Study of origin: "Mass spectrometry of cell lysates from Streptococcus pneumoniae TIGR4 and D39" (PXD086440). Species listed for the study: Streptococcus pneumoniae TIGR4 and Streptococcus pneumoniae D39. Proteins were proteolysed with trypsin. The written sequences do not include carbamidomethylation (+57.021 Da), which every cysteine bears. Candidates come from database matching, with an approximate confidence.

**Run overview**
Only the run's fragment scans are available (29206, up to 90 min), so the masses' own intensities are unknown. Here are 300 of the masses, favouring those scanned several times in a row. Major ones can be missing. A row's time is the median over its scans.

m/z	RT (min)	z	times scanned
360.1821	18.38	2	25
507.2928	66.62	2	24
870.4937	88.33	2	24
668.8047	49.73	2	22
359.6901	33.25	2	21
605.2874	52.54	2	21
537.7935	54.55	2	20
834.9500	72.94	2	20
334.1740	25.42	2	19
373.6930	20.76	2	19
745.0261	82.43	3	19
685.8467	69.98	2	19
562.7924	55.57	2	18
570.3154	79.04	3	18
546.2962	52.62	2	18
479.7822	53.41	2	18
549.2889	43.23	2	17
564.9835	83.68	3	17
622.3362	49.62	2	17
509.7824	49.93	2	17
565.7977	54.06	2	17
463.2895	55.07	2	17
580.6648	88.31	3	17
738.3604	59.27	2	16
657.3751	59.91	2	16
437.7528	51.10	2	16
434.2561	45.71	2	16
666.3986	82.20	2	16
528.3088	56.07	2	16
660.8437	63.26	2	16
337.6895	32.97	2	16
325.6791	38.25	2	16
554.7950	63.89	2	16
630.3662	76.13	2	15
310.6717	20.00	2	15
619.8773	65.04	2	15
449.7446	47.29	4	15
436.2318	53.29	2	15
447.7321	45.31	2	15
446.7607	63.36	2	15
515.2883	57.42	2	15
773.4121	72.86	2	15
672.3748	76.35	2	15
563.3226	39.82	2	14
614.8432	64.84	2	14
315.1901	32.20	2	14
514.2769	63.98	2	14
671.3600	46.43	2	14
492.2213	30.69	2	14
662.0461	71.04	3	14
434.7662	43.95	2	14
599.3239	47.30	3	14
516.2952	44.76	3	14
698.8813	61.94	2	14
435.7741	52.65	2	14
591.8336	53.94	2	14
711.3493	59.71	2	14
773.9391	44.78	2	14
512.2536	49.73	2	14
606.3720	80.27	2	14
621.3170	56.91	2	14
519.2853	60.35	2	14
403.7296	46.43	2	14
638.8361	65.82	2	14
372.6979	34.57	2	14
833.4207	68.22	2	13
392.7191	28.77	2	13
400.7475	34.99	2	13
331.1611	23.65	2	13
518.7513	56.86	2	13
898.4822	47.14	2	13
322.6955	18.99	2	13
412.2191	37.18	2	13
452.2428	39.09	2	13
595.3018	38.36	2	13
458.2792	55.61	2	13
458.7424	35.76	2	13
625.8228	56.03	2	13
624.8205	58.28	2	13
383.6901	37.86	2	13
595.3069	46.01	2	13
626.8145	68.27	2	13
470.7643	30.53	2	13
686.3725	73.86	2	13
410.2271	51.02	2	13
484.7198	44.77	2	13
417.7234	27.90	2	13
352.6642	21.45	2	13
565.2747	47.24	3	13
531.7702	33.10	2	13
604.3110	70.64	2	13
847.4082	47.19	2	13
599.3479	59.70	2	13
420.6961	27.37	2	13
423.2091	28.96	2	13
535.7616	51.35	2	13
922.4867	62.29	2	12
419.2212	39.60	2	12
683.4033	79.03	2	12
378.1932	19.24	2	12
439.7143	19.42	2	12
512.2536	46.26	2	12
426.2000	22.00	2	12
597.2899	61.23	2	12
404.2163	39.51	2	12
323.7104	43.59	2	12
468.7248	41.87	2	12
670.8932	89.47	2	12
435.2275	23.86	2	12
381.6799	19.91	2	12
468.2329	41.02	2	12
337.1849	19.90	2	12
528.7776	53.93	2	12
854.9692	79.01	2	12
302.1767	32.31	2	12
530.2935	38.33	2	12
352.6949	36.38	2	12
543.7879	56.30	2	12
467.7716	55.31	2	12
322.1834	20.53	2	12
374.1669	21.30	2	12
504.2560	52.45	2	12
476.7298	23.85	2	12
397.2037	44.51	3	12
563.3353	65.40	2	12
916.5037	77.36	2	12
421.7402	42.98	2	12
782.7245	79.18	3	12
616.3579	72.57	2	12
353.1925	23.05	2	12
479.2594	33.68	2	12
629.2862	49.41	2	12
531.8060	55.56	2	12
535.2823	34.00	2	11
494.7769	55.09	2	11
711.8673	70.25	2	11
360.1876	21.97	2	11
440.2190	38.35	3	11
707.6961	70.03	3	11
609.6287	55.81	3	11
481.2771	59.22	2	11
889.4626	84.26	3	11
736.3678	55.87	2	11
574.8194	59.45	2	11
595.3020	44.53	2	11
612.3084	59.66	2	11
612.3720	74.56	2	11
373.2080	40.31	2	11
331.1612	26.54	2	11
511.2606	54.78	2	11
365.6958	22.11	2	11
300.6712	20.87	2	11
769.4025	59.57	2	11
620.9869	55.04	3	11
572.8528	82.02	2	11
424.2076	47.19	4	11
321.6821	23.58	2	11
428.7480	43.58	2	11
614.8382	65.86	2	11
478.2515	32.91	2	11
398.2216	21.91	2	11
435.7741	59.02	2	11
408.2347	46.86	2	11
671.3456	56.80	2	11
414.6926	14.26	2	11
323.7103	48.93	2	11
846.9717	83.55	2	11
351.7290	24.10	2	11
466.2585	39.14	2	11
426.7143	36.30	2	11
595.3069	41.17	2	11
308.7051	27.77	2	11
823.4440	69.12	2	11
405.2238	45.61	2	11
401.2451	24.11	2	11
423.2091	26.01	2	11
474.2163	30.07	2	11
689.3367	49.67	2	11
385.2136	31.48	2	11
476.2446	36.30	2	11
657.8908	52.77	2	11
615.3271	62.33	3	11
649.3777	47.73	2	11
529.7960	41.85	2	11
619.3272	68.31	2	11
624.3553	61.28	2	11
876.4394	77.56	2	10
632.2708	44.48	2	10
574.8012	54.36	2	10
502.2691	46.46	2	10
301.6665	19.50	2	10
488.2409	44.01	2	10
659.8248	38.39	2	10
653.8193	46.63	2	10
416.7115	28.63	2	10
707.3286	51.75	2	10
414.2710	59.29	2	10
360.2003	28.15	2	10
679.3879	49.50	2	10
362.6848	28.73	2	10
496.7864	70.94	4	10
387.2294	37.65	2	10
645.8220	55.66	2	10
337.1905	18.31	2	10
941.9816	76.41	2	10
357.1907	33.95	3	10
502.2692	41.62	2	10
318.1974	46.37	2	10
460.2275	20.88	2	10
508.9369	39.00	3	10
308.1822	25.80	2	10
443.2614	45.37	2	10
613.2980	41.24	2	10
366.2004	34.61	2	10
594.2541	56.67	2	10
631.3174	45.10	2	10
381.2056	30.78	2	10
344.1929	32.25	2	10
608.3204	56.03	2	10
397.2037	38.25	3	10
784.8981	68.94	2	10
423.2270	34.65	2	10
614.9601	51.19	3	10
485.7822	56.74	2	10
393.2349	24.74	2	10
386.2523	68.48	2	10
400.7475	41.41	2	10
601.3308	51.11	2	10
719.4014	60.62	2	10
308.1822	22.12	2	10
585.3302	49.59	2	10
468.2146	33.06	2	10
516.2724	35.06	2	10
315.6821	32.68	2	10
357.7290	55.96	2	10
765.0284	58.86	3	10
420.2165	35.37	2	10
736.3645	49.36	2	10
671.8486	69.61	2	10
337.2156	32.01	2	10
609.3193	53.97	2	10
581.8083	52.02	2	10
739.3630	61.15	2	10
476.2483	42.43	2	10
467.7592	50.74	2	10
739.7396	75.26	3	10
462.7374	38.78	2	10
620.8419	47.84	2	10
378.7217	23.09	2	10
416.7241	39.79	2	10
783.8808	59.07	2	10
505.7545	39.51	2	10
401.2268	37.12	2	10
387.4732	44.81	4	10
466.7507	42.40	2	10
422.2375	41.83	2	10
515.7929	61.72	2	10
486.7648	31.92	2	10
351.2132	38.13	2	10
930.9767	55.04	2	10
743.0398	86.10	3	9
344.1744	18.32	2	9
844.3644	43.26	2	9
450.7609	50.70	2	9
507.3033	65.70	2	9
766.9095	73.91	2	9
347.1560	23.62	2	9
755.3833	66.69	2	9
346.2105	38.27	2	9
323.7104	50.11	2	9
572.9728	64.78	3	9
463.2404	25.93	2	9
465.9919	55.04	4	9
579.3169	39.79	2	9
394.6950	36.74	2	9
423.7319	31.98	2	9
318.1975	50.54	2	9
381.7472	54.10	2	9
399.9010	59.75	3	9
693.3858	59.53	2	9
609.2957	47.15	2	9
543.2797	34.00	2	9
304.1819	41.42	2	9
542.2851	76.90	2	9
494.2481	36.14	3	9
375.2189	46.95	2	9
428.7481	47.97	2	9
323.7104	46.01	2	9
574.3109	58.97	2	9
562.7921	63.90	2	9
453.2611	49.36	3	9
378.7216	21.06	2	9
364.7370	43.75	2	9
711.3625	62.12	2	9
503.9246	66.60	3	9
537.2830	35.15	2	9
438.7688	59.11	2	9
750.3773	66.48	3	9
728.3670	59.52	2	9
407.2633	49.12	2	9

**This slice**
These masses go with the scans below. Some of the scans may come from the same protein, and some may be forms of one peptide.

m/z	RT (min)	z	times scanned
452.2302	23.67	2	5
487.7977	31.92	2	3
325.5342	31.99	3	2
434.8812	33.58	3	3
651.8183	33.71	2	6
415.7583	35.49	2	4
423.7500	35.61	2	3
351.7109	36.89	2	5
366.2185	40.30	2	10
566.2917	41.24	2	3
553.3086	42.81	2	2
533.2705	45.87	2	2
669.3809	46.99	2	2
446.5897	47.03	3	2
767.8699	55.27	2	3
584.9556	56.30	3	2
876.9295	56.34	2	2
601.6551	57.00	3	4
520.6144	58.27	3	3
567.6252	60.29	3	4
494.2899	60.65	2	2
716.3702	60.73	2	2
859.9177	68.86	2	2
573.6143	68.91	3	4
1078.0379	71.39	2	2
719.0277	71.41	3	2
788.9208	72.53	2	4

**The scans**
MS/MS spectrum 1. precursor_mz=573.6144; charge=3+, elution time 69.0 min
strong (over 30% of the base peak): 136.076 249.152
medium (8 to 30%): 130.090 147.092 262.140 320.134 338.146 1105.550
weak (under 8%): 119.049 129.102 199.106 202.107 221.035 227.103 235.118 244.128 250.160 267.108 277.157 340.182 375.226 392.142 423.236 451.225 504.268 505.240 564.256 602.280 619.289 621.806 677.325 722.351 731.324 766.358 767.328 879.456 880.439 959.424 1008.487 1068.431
Annotated peaks: y2 +DK 262.14 | y3 +I 375.23 | y4 +E 504.27 | y5 +D 619.29 | y6 +F 766.36 | y7 +I 879.46 | y8 +E 1008.49 | y9 +P 1105.55 | y10 2+ +H 621.81 | b2 +YL 277.16 | y1-H2O 129.10 | y2-H2O 244.13 | y11-H2O 2+ 677.33 | int. PE 227.10 | int. HP 235.12 | int. EH 267.11 | int. AEH-H2O 320.13 | int. AEH 338.15 | int. PEIFD 602.28 | int. PEIFDE 731.32 | imm. Y 136.08
Plausible peptides:
#1 YLAEHPEIFDEIDK, 99%

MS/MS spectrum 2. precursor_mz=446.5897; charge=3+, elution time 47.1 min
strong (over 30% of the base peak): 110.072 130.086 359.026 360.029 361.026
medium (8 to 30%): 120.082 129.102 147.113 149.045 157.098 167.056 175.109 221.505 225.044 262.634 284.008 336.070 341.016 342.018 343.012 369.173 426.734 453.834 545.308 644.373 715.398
Annotated peaks: y1 +K 147.11 | y5 545.31 | y6 +V 644.37 | y7 +A 715.40 | y8 2+ +H 426.73 | y1-H2O 129.10 | y1-NH3 130.09 | a2 175.11 | imm. H 110.07
Plausible peptides:
#1 TTVALHAVAQAQK, 90%

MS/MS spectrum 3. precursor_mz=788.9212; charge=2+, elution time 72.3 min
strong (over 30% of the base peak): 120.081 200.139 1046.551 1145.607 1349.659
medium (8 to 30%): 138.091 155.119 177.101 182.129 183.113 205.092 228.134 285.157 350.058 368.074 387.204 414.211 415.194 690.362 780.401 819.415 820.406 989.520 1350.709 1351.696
Annotated peaks: y7 819.42 | y9 +GI 989.52 | y10 +G 1046.55 | y11 +V 1145.61 | b2 +QV 228.13 | b3 +G 285.16 | b4-H2O 414.21 | b4-NH3 415.19 | a2 200.14 | parent-NH3 2+ 780.40 | imm. F 120.08
Plausible peptides:
#1 QVGFVGGIESEVISR, 90%

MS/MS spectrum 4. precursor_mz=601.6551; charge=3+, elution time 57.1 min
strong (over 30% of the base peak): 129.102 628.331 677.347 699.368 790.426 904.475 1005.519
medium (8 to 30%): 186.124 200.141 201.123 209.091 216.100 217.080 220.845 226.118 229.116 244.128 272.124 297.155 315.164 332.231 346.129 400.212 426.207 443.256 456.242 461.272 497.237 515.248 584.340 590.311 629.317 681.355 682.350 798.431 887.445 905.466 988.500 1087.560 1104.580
Annotated peaks: y3 +GKK 332.23 | y4 +E 461.27 | y5 +E 590.31 | y6 +S 677.35 | y7 +L 790.43 | y8 +N 904.48 | y9 +T 1005.52 | y10 +V 1104.58 | b2 +DK 244.13 | b4 +GV 400.21 | b5 +D 515.25 | b6 +L 628.33 | b7 +A 699.37 | b8 +V 798.43 | y1-H2O 129.10 | y4-H2O 443.26 | y8-NH3 887.45 | y9-NH3 988.50 | y10-NH3 1087.56 | b2-H2O 226.12 | b5-H2O 497.24 | b7-H2O 681.36 | b7-NH3 682.35 | int. KG 186.12 | int. VT 201.12 | int. TN 216.10 | int. SE 217.08 | int. DL 229.12 | int. GVD 272.12 | int. VTN-H2O 297.16 | int. VTN 315.16
Plausible peptides:
#1 DKGVDLAVTNLSEEGKK, 99%

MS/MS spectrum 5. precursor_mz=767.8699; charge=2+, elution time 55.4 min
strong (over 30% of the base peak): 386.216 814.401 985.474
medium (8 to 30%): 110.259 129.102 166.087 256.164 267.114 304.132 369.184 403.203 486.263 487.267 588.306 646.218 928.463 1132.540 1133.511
Annotated peaks: y4 386.22 | y5 +T 487.27 | y6 +T 588.31 | y8 +PE 814.40 | y9 +N 928.46 | y10 +G 985.47 | y11 +F 1132.54 | b3 +VGV 256.16 | b4 +M[+15.9949] 403.20 | y4-NH3 369.18 | a2 129.10 | int. GVM[+15.9949] 304.13
Plausible peptides:
#1 VGVM[+15.9949]FGNPETTPGGR, 99%

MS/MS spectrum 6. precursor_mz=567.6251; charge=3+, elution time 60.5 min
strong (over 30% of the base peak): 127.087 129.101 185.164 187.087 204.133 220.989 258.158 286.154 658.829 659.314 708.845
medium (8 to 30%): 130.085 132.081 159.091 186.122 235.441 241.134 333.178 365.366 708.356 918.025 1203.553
Annotated peaks: y2 +GK 204.13 | y3 +E 333.18 | y11 1203.55 | y12 2+ +I 658.83 | y13 2+ +V 708.36 | b2 +VW 286.15 | y1-H2O 129.10 | y1-NH3 130.09 | y2-H2O 186.12 | a2 258.16 | imm. W 159.09
Plausible peptides:
#1 VWVIGVDRDQEAEGK, 90%

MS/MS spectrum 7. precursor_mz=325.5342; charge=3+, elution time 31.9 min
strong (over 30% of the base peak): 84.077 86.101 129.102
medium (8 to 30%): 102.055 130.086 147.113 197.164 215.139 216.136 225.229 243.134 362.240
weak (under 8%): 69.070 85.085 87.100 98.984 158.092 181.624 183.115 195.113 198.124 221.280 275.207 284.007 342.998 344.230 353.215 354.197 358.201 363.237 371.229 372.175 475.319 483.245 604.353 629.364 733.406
Annotated peaks: y1 +K 147.11 | y2 +K 275.21 | y3 +S 362.24 | y3 2+ 181.62 | y4 +I 475.32 | y6 +EE 733.41 | b3 +KLE 371.23 | y1-H2O 129.10 | y1-NH3 130.09 | y3-H2O 344.23 | y6-H2O 2+ 358.20 | b3-H2O 353.22 | b3-NH3 354.20 | b4-NH3 483.25 | int. LEE 372.18 | imm. E 102.06
Plausible peptides:
#1 KLEEISKK, 99%

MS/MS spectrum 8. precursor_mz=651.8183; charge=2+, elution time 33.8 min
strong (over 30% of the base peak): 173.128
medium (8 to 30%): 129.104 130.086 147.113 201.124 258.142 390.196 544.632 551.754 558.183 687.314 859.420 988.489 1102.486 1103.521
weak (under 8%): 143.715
Annotated peaks: y1 +K 147.11 | y3 +NE 390.20 | y7 859.42 | y8 +E 988.49 | y9 2+ +N 551.75 | b2 +SL 201.12 | y1-H2O 129.10 | y1-NH3 130.09 | y2-H2O 258.14 | a2 173.13
Plausible peptides:
#1 SLNESRPENEK, 99%

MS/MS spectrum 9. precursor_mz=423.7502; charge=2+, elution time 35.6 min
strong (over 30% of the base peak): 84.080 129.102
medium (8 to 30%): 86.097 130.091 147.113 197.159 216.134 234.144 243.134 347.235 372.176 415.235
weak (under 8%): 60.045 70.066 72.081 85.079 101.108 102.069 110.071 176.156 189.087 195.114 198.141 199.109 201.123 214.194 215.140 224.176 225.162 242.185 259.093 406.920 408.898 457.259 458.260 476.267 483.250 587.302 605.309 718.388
Relative to scan 7, the neutral mass is about 128.09 Da lighter. Shared peaks include that scan's y1. Moved by the same mass: that scan's y3 to 234.14 (y2 here), y6 to 605.31 (y5 here).
Annotated peaks: y1 +K 147.11 | y2 +S 234.14 | y3 +I 347.24 | y4 +E 476.27 | y5 +E 605.31 | y6 +L 718.39 | b2 +KL 242.19 | y1-H2O 129.10 | y2-H2O 216.13 | y4-H2O 458.26 | y5-H2O 587.30 | b2-H2O 224.18 | b2-NH3 225.16 | b4-NH3 483.25 | a1 101.11 | a2 214.19 | parent-NH3 2+ 415.24 | int. LEE 372.18 | imm. S 60.05 | imm. K-NH3 84.08 | imm. L/I 86.10
Plausible peptides:
#1 KLEEISK, 99%

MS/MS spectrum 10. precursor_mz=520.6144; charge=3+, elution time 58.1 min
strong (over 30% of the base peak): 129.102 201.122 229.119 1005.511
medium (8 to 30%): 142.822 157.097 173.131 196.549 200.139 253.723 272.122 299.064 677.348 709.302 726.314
Compared with scan 4, this peptide measures about 243.12 Da lighter. Shared peaks include scan 4's y6 and y9. Moved by the same mass: that scan's b5 to 272.12 (b3 here).
Annotated peaks: y6 677.35 | y9 +TNL 1005.51 | b2 +GV 157.10 | b3 +D 272.12 | a2 129.10 | int. VT 201.12 | int. DL 229.12
Plausible peptides:
#1 GVDLAVTNLSEEGKK, 90%

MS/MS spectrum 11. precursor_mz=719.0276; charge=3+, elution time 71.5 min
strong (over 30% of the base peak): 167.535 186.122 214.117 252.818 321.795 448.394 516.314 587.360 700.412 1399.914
Annotated peaks: y6 516.31 | y7 +A 587.36 | b2 +NV 214.12 | a2 186.12
Plausible peptides:
#1 NVASVTFADNESGYLAGVAAAK, 60%

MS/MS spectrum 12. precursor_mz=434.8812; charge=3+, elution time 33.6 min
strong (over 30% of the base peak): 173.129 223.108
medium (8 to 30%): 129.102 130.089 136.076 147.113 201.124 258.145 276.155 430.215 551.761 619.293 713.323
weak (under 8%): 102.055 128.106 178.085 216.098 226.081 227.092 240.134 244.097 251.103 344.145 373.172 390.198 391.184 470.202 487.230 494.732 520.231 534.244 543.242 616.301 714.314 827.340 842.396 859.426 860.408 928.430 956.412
The same neutral mass as scan 8, in a different charge state and at about the same time. The peaks in common include that scan's b2, y1, y3, y7 and y9 2+.
Annotated peaks: y1 +K 147.11 | y2 +E 276.16 | y3 +N 390.20 | y5 +PE 616.30 | y7 +SR 859.43 | y7 2+ 430.22 | y8 2+ +E 494.73 | y9 2+ +N 551.76 | b2 +SL 201.12 | y1-H2O 129.10 | y2-H2O 258.15 | y3-NH3 373.17 | y7-NH3 842.40 | y9-NH3 2+ 543.24 | a2 173.13 | int. NESR 487.23 | imm. E 102.06
Plausible peptides:
#1 SLNESRPENEK, 99%

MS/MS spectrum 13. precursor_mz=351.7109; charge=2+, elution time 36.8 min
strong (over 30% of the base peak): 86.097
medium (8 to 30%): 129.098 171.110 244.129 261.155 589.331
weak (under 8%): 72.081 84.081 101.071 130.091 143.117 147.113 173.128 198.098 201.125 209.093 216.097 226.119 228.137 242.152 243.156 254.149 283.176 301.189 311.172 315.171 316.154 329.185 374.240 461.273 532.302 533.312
Annotated peaks: y1 +K 147.11 | y2 +N 261.16 | y3 +I 374.24 | y4 +S 461.27 | y5 +A 532.30 | y6 +G 589.33 | b2 +LG 171.11 | b3 +A 242.15 | b4 +S 329.19 | y2-NH3 244.13 | b4-H2O 311.17 | a2 143.12 | a4 301.19 | int. SI-CO 173.13 | int. SI 201.13 | int. GAS 216.10 | int. IN 228.14 | imm. K-NH3 84.08 | imm. L/I 86.10
Plausible peptides:
#1 LGASINK, 99%

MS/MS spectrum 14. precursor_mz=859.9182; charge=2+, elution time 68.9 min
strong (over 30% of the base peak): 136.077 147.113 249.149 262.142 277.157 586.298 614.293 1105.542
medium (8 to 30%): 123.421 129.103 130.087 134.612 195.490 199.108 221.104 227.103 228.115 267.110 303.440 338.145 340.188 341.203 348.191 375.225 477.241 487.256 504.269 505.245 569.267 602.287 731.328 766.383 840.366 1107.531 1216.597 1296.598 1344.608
Same neutral mass as scan 1, at another charge and at about the same time. Shared peaks include scan 1's b2, y2, y3, y4 and y9.
Annotated peaks: y1 +K 147.11 | y2 +D 262.14 | y3 +I 375.23 | y4 +E 504.27 | y9 1105.54 | b2 +YL 277.16 | b3 +A 348.19 | b4 +E 477.24 | b5 +H 614.29 | b11 1344.61 | y1-H2O 129.10 | y1-NH3 130.09 | a5 586.30 | int. PE-CO 199.11 | int. PE 227.10 | int. EH 267.11 | int. AEH 338.15 | int. PEI 340.19 | int. PEIF 487.26 | int. PEIFD 602.29 | int. PEIFDE 731.33 | imm. Y 136.08
Plausible peptides:
#1 YLAEHPEIFDEIDK, 99%

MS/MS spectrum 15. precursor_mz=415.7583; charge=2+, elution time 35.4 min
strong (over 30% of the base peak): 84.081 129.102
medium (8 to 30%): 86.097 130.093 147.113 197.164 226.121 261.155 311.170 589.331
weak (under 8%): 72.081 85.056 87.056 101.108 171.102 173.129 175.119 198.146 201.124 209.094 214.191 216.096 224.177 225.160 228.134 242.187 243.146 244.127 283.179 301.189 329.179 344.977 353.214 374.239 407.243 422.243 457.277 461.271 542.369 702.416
Against scan 13, the neutral mass is about 128.09 Da heavier. The peaks in common include scan 13's y1, y2, y3, y4 and y6. Moved by the same mass: that scan's b4 to 457.28 (b5 here).
Annotated peaks: y1 +K 147.11 | y2 +N 261.16 | y3 +I 374.24 | y4 +S 461.27 | y6 +GA 589.33 | y7 +L 702.42 | b2 +KL 242.19 | b5 +GAS 457.28 | y1-H2O 129.10 | y2-H2O 243.15 | y2-NH3 244.13 | b2-H2O 224.18 | b2-NH3 225.16 | b4-NH3 353.21 | a1 101.11 | a2 214.19 | parent-NH3 2+ 407.24 | int. GAS 216.10 | int. LGAS 329.18 | imm. K-NH3 84.08 | imm. L/I 86.10 | imm. N 87.06
Plausible peptides:
#1 KLGASINK, 99%

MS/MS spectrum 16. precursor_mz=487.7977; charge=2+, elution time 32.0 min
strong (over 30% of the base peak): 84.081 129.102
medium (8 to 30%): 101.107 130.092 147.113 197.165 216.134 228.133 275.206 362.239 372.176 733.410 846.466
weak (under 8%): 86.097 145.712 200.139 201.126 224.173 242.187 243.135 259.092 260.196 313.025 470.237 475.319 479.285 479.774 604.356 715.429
The same neutral mass as scan 7, in a different charge state and at about the same time. The peaks in common include that scan's y1, y2, y3, y4 and y6.
Annotated peaks: y1 +K 147.11 | y2 +K 275.21 | y3 +S 362.24 | y4 +I 475.32 | y5 +E 604.36 | y6 +E 733.41 | b2 +KL 242.19 | y1-H2O 129.10 | b2-H2O 224.17 | a1 101.11 | parent-NH3 2+ 479.29 | int. LEE 372.18 | imm. K-NH3 84.08 | imm. L/I 86.10
Plausible peptides:
#1 KLEEISKK, 99%

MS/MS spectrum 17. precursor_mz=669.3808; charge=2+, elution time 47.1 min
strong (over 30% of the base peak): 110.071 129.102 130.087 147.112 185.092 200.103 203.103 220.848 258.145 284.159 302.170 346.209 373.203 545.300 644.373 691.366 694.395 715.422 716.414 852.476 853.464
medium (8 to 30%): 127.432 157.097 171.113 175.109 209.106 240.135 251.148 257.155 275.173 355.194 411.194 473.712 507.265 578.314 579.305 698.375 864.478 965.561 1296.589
The same neutral mass as scan 2, at another charge and at about the same time. Shared peaks include scan 2's y1, y5 and y6.
Annotated peaks: y1 +K 147.11 | y2 +Q 275.17 | y3 +A 346.21 | y5 +AQ 545.30 | y6 +V 644.37 | y7 +A 715.42 | y8 +H 852.48 | y9 +L 965.56 | b2 +TT 203.10 | b3 +V 302.17 | b4 +A 373.20 | b7 +LHA 694.40 | b9 +VA 864.48 | y1-H2O 129.10 | y1-NH3 130.09 | y2-NH3 258.15 | y7-NH3 698.38 | b2-H2O 185.09 | b3-H2O 284.16 | b4-H2O 355.19 | a2 175.11 | int. VA 171.11 | int. AQ 200.10 | int. LH 251.15 | imm. H 110.07
Plausible peptides:
#1 TTVALHAVAQAQK, 99%

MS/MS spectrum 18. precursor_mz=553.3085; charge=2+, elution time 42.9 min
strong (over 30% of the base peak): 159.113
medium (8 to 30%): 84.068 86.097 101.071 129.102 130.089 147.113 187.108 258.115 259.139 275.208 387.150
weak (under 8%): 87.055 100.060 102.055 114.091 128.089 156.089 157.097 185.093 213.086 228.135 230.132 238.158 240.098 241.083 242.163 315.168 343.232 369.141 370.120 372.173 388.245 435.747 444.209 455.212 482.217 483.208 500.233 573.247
Annotated peaks: no assignments
Plausible peptides: no confident match

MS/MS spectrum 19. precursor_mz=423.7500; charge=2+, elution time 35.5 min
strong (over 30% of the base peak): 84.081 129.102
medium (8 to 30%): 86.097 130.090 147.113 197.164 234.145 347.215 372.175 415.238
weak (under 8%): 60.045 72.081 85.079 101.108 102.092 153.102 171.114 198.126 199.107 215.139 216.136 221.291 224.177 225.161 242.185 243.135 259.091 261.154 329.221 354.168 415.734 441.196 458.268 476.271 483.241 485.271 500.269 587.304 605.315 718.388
The same precursor as scan 9 and at about the same time. Recurring here: that scan's b2, y1, y2, y4, y5 and y6.
Annotated peaks: y1 +K 147.11 | y2 +S 234.15 | y4 +EI 476.27 | y5 +E 605.32 | y6 +L 718.39 | b2 +KL 242.19 | b4 +EE 500.27 | y1-H2O 129.10 | y2-H2O 216.14 | y3-H2O 329.22 | y4-H2O 458.27 | y5-H2O 587.30 | b2-H2O 224.18 | b2-NH3 225.16 | b4-NH3 483.24 | a1 101.11 | parent-NH3 2+ 415.24 | int. LEE-H2O 354.17 | int. LEE 372.18 | imm. S 60.05 | imm. K-NH3 84.08 | imm. L/I 86.10
Plausible peptides:
#1 KLEEISK, 99%

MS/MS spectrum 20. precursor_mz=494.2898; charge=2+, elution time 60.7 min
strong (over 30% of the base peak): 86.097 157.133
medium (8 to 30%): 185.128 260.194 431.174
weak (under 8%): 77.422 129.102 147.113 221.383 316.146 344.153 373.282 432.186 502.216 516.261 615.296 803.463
Annotated peaks: y1 +K 147.11 | y2 +I 260.19 | y3 +I 373.28 | y7 803.46 | b2 +IA 185.13 | b6 615.30 | y1-H2O 129.10 | a2 157.13 | int. SDLD 431.17 | imm. L/I 86.10
Plausible peptides:
#1 IASDLDIIK, 99%

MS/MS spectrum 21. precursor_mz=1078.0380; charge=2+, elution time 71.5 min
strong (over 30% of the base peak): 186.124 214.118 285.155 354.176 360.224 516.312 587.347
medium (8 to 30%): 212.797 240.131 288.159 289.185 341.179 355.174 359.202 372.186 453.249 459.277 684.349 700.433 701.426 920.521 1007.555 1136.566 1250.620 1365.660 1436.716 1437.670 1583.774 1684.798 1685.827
Annotated peaks: y3 +AAK 289.19 | y4 +A 360.22 | y6 +GV 516.31 | y7 +A 587.35 | y8 +L 700.43 | y10 +GY 920.52 | y11 +S 1007.56 | y13 +NE 1250.62 | y14 +D 1365.66 | y15 +A 1436.72 | y16 +F 1583.77 | y17 +T 1684.80 | b2 +NV 214.12 | b3 +A 285.16 | b4 +S 372.19 | b4-H2O 354.18 | b5-H2O 453.25 | a2 186.12
Plausible peptides:
#1 NVASVTFADNESGYLAGVAAAK, 99%

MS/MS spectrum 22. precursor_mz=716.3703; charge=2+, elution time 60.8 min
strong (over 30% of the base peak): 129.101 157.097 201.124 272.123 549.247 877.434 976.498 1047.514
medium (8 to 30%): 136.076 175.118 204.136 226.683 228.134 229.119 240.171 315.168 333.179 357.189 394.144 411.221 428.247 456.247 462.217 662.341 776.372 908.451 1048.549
Compared with scan 10, the neutral mass is about 128.10 Da lighter. The peaks in common include scan 10's b2 and b3. Shifted by that mass: scan 10's y6 to 549.25 (y5 here), y9 to 877.43 (y8 here).
Annotated peaks: y2 +GK 204.14 | y3 +E 333.18 | y4 +E 462.22 | y5 +S 549.25 | y6 +L 662.34 | y7 +N 776.37 | y8 +T 877.43 | y9 +V 976.50 | y10 +A 1047.51 | b2 +GV 157.10 | b3 +D 272.12 | b5 +LA 456.25 | y3-H2O 315.17 | a2 129.10 | int. VT 201.12 | int. NL 228.13 | int. DL 229.12
Plausible peptides:
#1 GVDLAVTNLSEEGK, 99%

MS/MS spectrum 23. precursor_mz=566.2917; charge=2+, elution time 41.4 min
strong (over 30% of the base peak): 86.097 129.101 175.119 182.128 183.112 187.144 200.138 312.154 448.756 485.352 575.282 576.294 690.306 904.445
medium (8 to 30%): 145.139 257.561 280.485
Annotated peaks: y1 +R 175.12 | y5 575.28 | y6 +D 690.31 | y8 +TL 904.45 | b3-NH3 312.15 | a2 200.14 | imm. L/I 86.10
Plausible peptides:
#1 QVTLDSANQR, 90%

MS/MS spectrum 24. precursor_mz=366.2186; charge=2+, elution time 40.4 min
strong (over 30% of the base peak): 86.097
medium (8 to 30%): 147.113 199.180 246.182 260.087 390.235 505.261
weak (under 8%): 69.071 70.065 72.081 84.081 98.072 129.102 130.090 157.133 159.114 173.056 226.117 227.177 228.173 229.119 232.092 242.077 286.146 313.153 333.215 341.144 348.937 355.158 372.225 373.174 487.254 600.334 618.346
Annotated peaks: y1 +K 147.11 | y2 +V 246.18 | y3 +S 333.22 | y4 +G 390.24 | y5 +D 505.26 | y6 +L 618.35 | b2 +IL 227.18 | y1-H2O 129.10 | y2-H2O 228.17 | y4-H2O 372.23 | y5-H2O 487.25 | y6-H2O 600.33 | a2 199.18 | int. DG 173.06 | int. LD 229.12 | int. DGS-H2O 242.08 | int. DGS 260.09 | int. LDGS 373.17 | imm. V 72.08 | imm. K-NH3 84.08 | imm. L/I 86.10
Plausible peptides:
#1 ILDGSVK, 99%

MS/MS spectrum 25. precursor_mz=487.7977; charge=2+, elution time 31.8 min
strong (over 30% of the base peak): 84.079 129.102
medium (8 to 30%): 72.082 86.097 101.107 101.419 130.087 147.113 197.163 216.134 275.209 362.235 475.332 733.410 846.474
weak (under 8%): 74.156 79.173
Same precursor as scan 16 and at about the same time. The peaks in common include that scan's y1, y2, y3, y4 and y6.
Annotated peaks: y1 +K 147.11 | y2 +K 275.21 | y3 +S 362.24 | y4 +I 475.33 | y6 +EE 733.41 | y1-H2O 129.10 | y1-NH3 130.09 | a1 101.11 | imm. L/I 86.10
Plausible peptides:
#1 KLEEISKK, 99%

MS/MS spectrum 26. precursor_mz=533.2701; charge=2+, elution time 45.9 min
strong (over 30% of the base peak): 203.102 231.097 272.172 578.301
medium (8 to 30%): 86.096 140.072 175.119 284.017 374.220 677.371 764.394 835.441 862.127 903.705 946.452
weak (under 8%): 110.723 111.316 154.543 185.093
Annotated peaks: y1 +R 175.12 | y4 +GAA 374.22 | y6 +GF 578.30 | y7 +V 677.37 | y8 +S 764.39 | y9 +A 835.44 | b2 +TE 231.10 | a2 203.10
Plausible peptides:
#1 TEASVGFGAAR, 99%

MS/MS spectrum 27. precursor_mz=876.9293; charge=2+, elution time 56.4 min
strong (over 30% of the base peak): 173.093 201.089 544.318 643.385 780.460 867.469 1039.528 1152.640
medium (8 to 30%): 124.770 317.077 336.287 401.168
Annotated peaks: y5 544.32 | y6 +V 643.39 | y7 +H 780.46 | y8 +S 867.47 | y10 +GD 1039.53 | b2 +AE 201.09 | a2 173.09 | int. IDGD 401.17
Plausible peptides:
#1 AEIDGDIGDSHVGLQAR, 90%

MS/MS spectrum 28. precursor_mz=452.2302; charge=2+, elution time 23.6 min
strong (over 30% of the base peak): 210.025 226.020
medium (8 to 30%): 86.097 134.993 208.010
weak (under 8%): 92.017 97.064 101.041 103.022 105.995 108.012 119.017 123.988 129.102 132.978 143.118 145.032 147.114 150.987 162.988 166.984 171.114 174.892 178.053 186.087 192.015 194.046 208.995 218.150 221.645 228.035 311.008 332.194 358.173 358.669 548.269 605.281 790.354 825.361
Annotated peaks: y1 +K 147.11 | y2 +A 218.15 | y3 +N 332.19 | y5 +SE 548.27 | y6 +G 605.28 | b2 +IG 171.11 | y1-H2O 129.10 | y7-H2O 2+ 358.17 | y7-NH3 2+ 358.67 | a2 143.12 | imm. L/I 86.10
Plausible peptides:
#1 IGQGSENAK, 99%

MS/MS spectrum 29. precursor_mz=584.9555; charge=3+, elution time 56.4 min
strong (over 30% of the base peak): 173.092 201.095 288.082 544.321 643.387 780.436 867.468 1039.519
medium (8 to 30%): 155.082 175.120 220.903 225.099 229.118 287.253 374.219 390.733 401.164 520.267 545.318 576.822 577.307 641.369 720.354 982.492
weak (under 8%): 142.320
Same neutral mass as scan 27, at another charge and at about the same time. Recurring here: that scan's y5, y6, y8 and y10.
Annotated peaks: y1 +R 175.12 | y3 +QA 374.22 | y5 +GL 544.32 | y6 +V 643.39 | y7 +H 780.44 | y7 2+ 390.73 | y8 +S 867.47 | y9 +D 982.49 | y10 +G 1039.52 | y10 2+ 520.27 | y14 2+ 720.35 | a2 173.09 | int. SH 225.10 | int. ID 229.12 | int. DGD 288.08 | int. IDGD 401.16
Plausible peptides:
#1 AEIDGDIGDSHVGLQAR, 99%

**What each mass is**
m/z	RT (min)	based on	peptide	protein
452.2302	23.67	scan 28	IGQGSENAK	recA
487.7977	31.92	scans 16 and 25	KLEEISKK	recA
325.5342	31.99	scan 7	KLEEISKK	recA
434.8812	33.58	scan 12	SLNESRPENEK	Membrane lipoprotein TmpC (A0A0H2ZR79)
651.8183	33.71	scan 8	SLNESRPENEK	Membrane lipoprotein TmpC (A0A0H2ZR79)
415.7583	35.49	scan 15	KLGASINK	recA
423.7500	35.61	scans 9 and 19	KLEEISK	recA
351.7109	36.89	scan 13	LGASINK	recA
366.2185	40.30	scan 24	ILDGSVK	Membrane lipoprotein TmpC (A0A0H2ZR79)
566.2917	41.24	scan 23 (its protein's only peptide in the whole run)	QVTLDSANQR	a variant or close relative of Lipoprotein, putative (A0A0H2ZMT9) (rests on one peptide)
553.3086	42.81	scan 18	unlabelled	-
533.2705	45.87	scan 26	TEASVGFGAAR	clpE
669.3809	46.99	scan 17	TTVALHAVAQAQK	recA
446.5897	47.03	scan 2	TTVALHAVAQAQK	recA
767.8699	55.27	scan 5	VGVM[+15.9949]FGNPETTPGGR	recA
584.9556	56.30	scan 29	AEIDGDIGDSHVGLQAR	recA
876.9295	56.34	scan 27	AEIDGDIGDSHVGLQAR	recA
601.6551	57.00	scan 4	DKGVDLAVTNLSEEGKK	Membrane lipoprotein TmpC (A0A0H2ZR79)
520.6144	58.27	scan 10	GVDLAVTNLSEEGKK	Membrane lipoprotein TmpC (A0A0H2ZR79)
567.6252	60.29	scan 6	VWVIGVDRDQEAEGK	Membrane lipoprotein TmpC (A0A0H2ZR79)
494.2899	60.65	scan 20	IASDLDIIK	recA
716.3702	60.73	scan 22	GVDLAVTNLSEEGK	Membrane lipoprotein TmpC (A0A0H2ZR79)
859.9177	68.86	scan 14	YLAEHPEIFDEIDK	recA
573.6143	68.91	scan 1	YLAEHPEIFDEIDK	recA
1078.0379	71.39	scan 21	NVASVTFADNESGYLAGVAAAK	Membrane lipoprotein TmpC (A0A0H2ZR79)
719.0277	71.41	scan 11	NVASVTFADNESGYLAGVAAAK (uncertain)	Membrane lipoprotein TmpC (A0A0H2ZR79), if the peptide is right
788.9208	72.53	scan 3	QVGFVGGIESEVISR	Membrane lipoprotein TmpC (A0A0H2ZR79)

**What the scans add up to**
- Scans 1, 2, 5, 7, 9, 13, 14, 15, 16, 17, 19, 20, 25, 27, 28 and 29: 10 peptides of Protein RecA (recA, Q04IM6). These scans cover residues 7-14, 86-98, 166-182, 190-197, 212-226, 294-302, 315-323 and 325-338 of its 388 residues.
- Scans 3, 4, 6, 8, 10, 12, 21, 22 and 24: 8 peptides of Membrane lipoprotein TmpC (SPD_0739, A0A0H2ZR79). These scans cover residues 137-158, 164-178, 242-267, 315-331 and 340-346 of its 350 residues. Scan 11 may belong here too.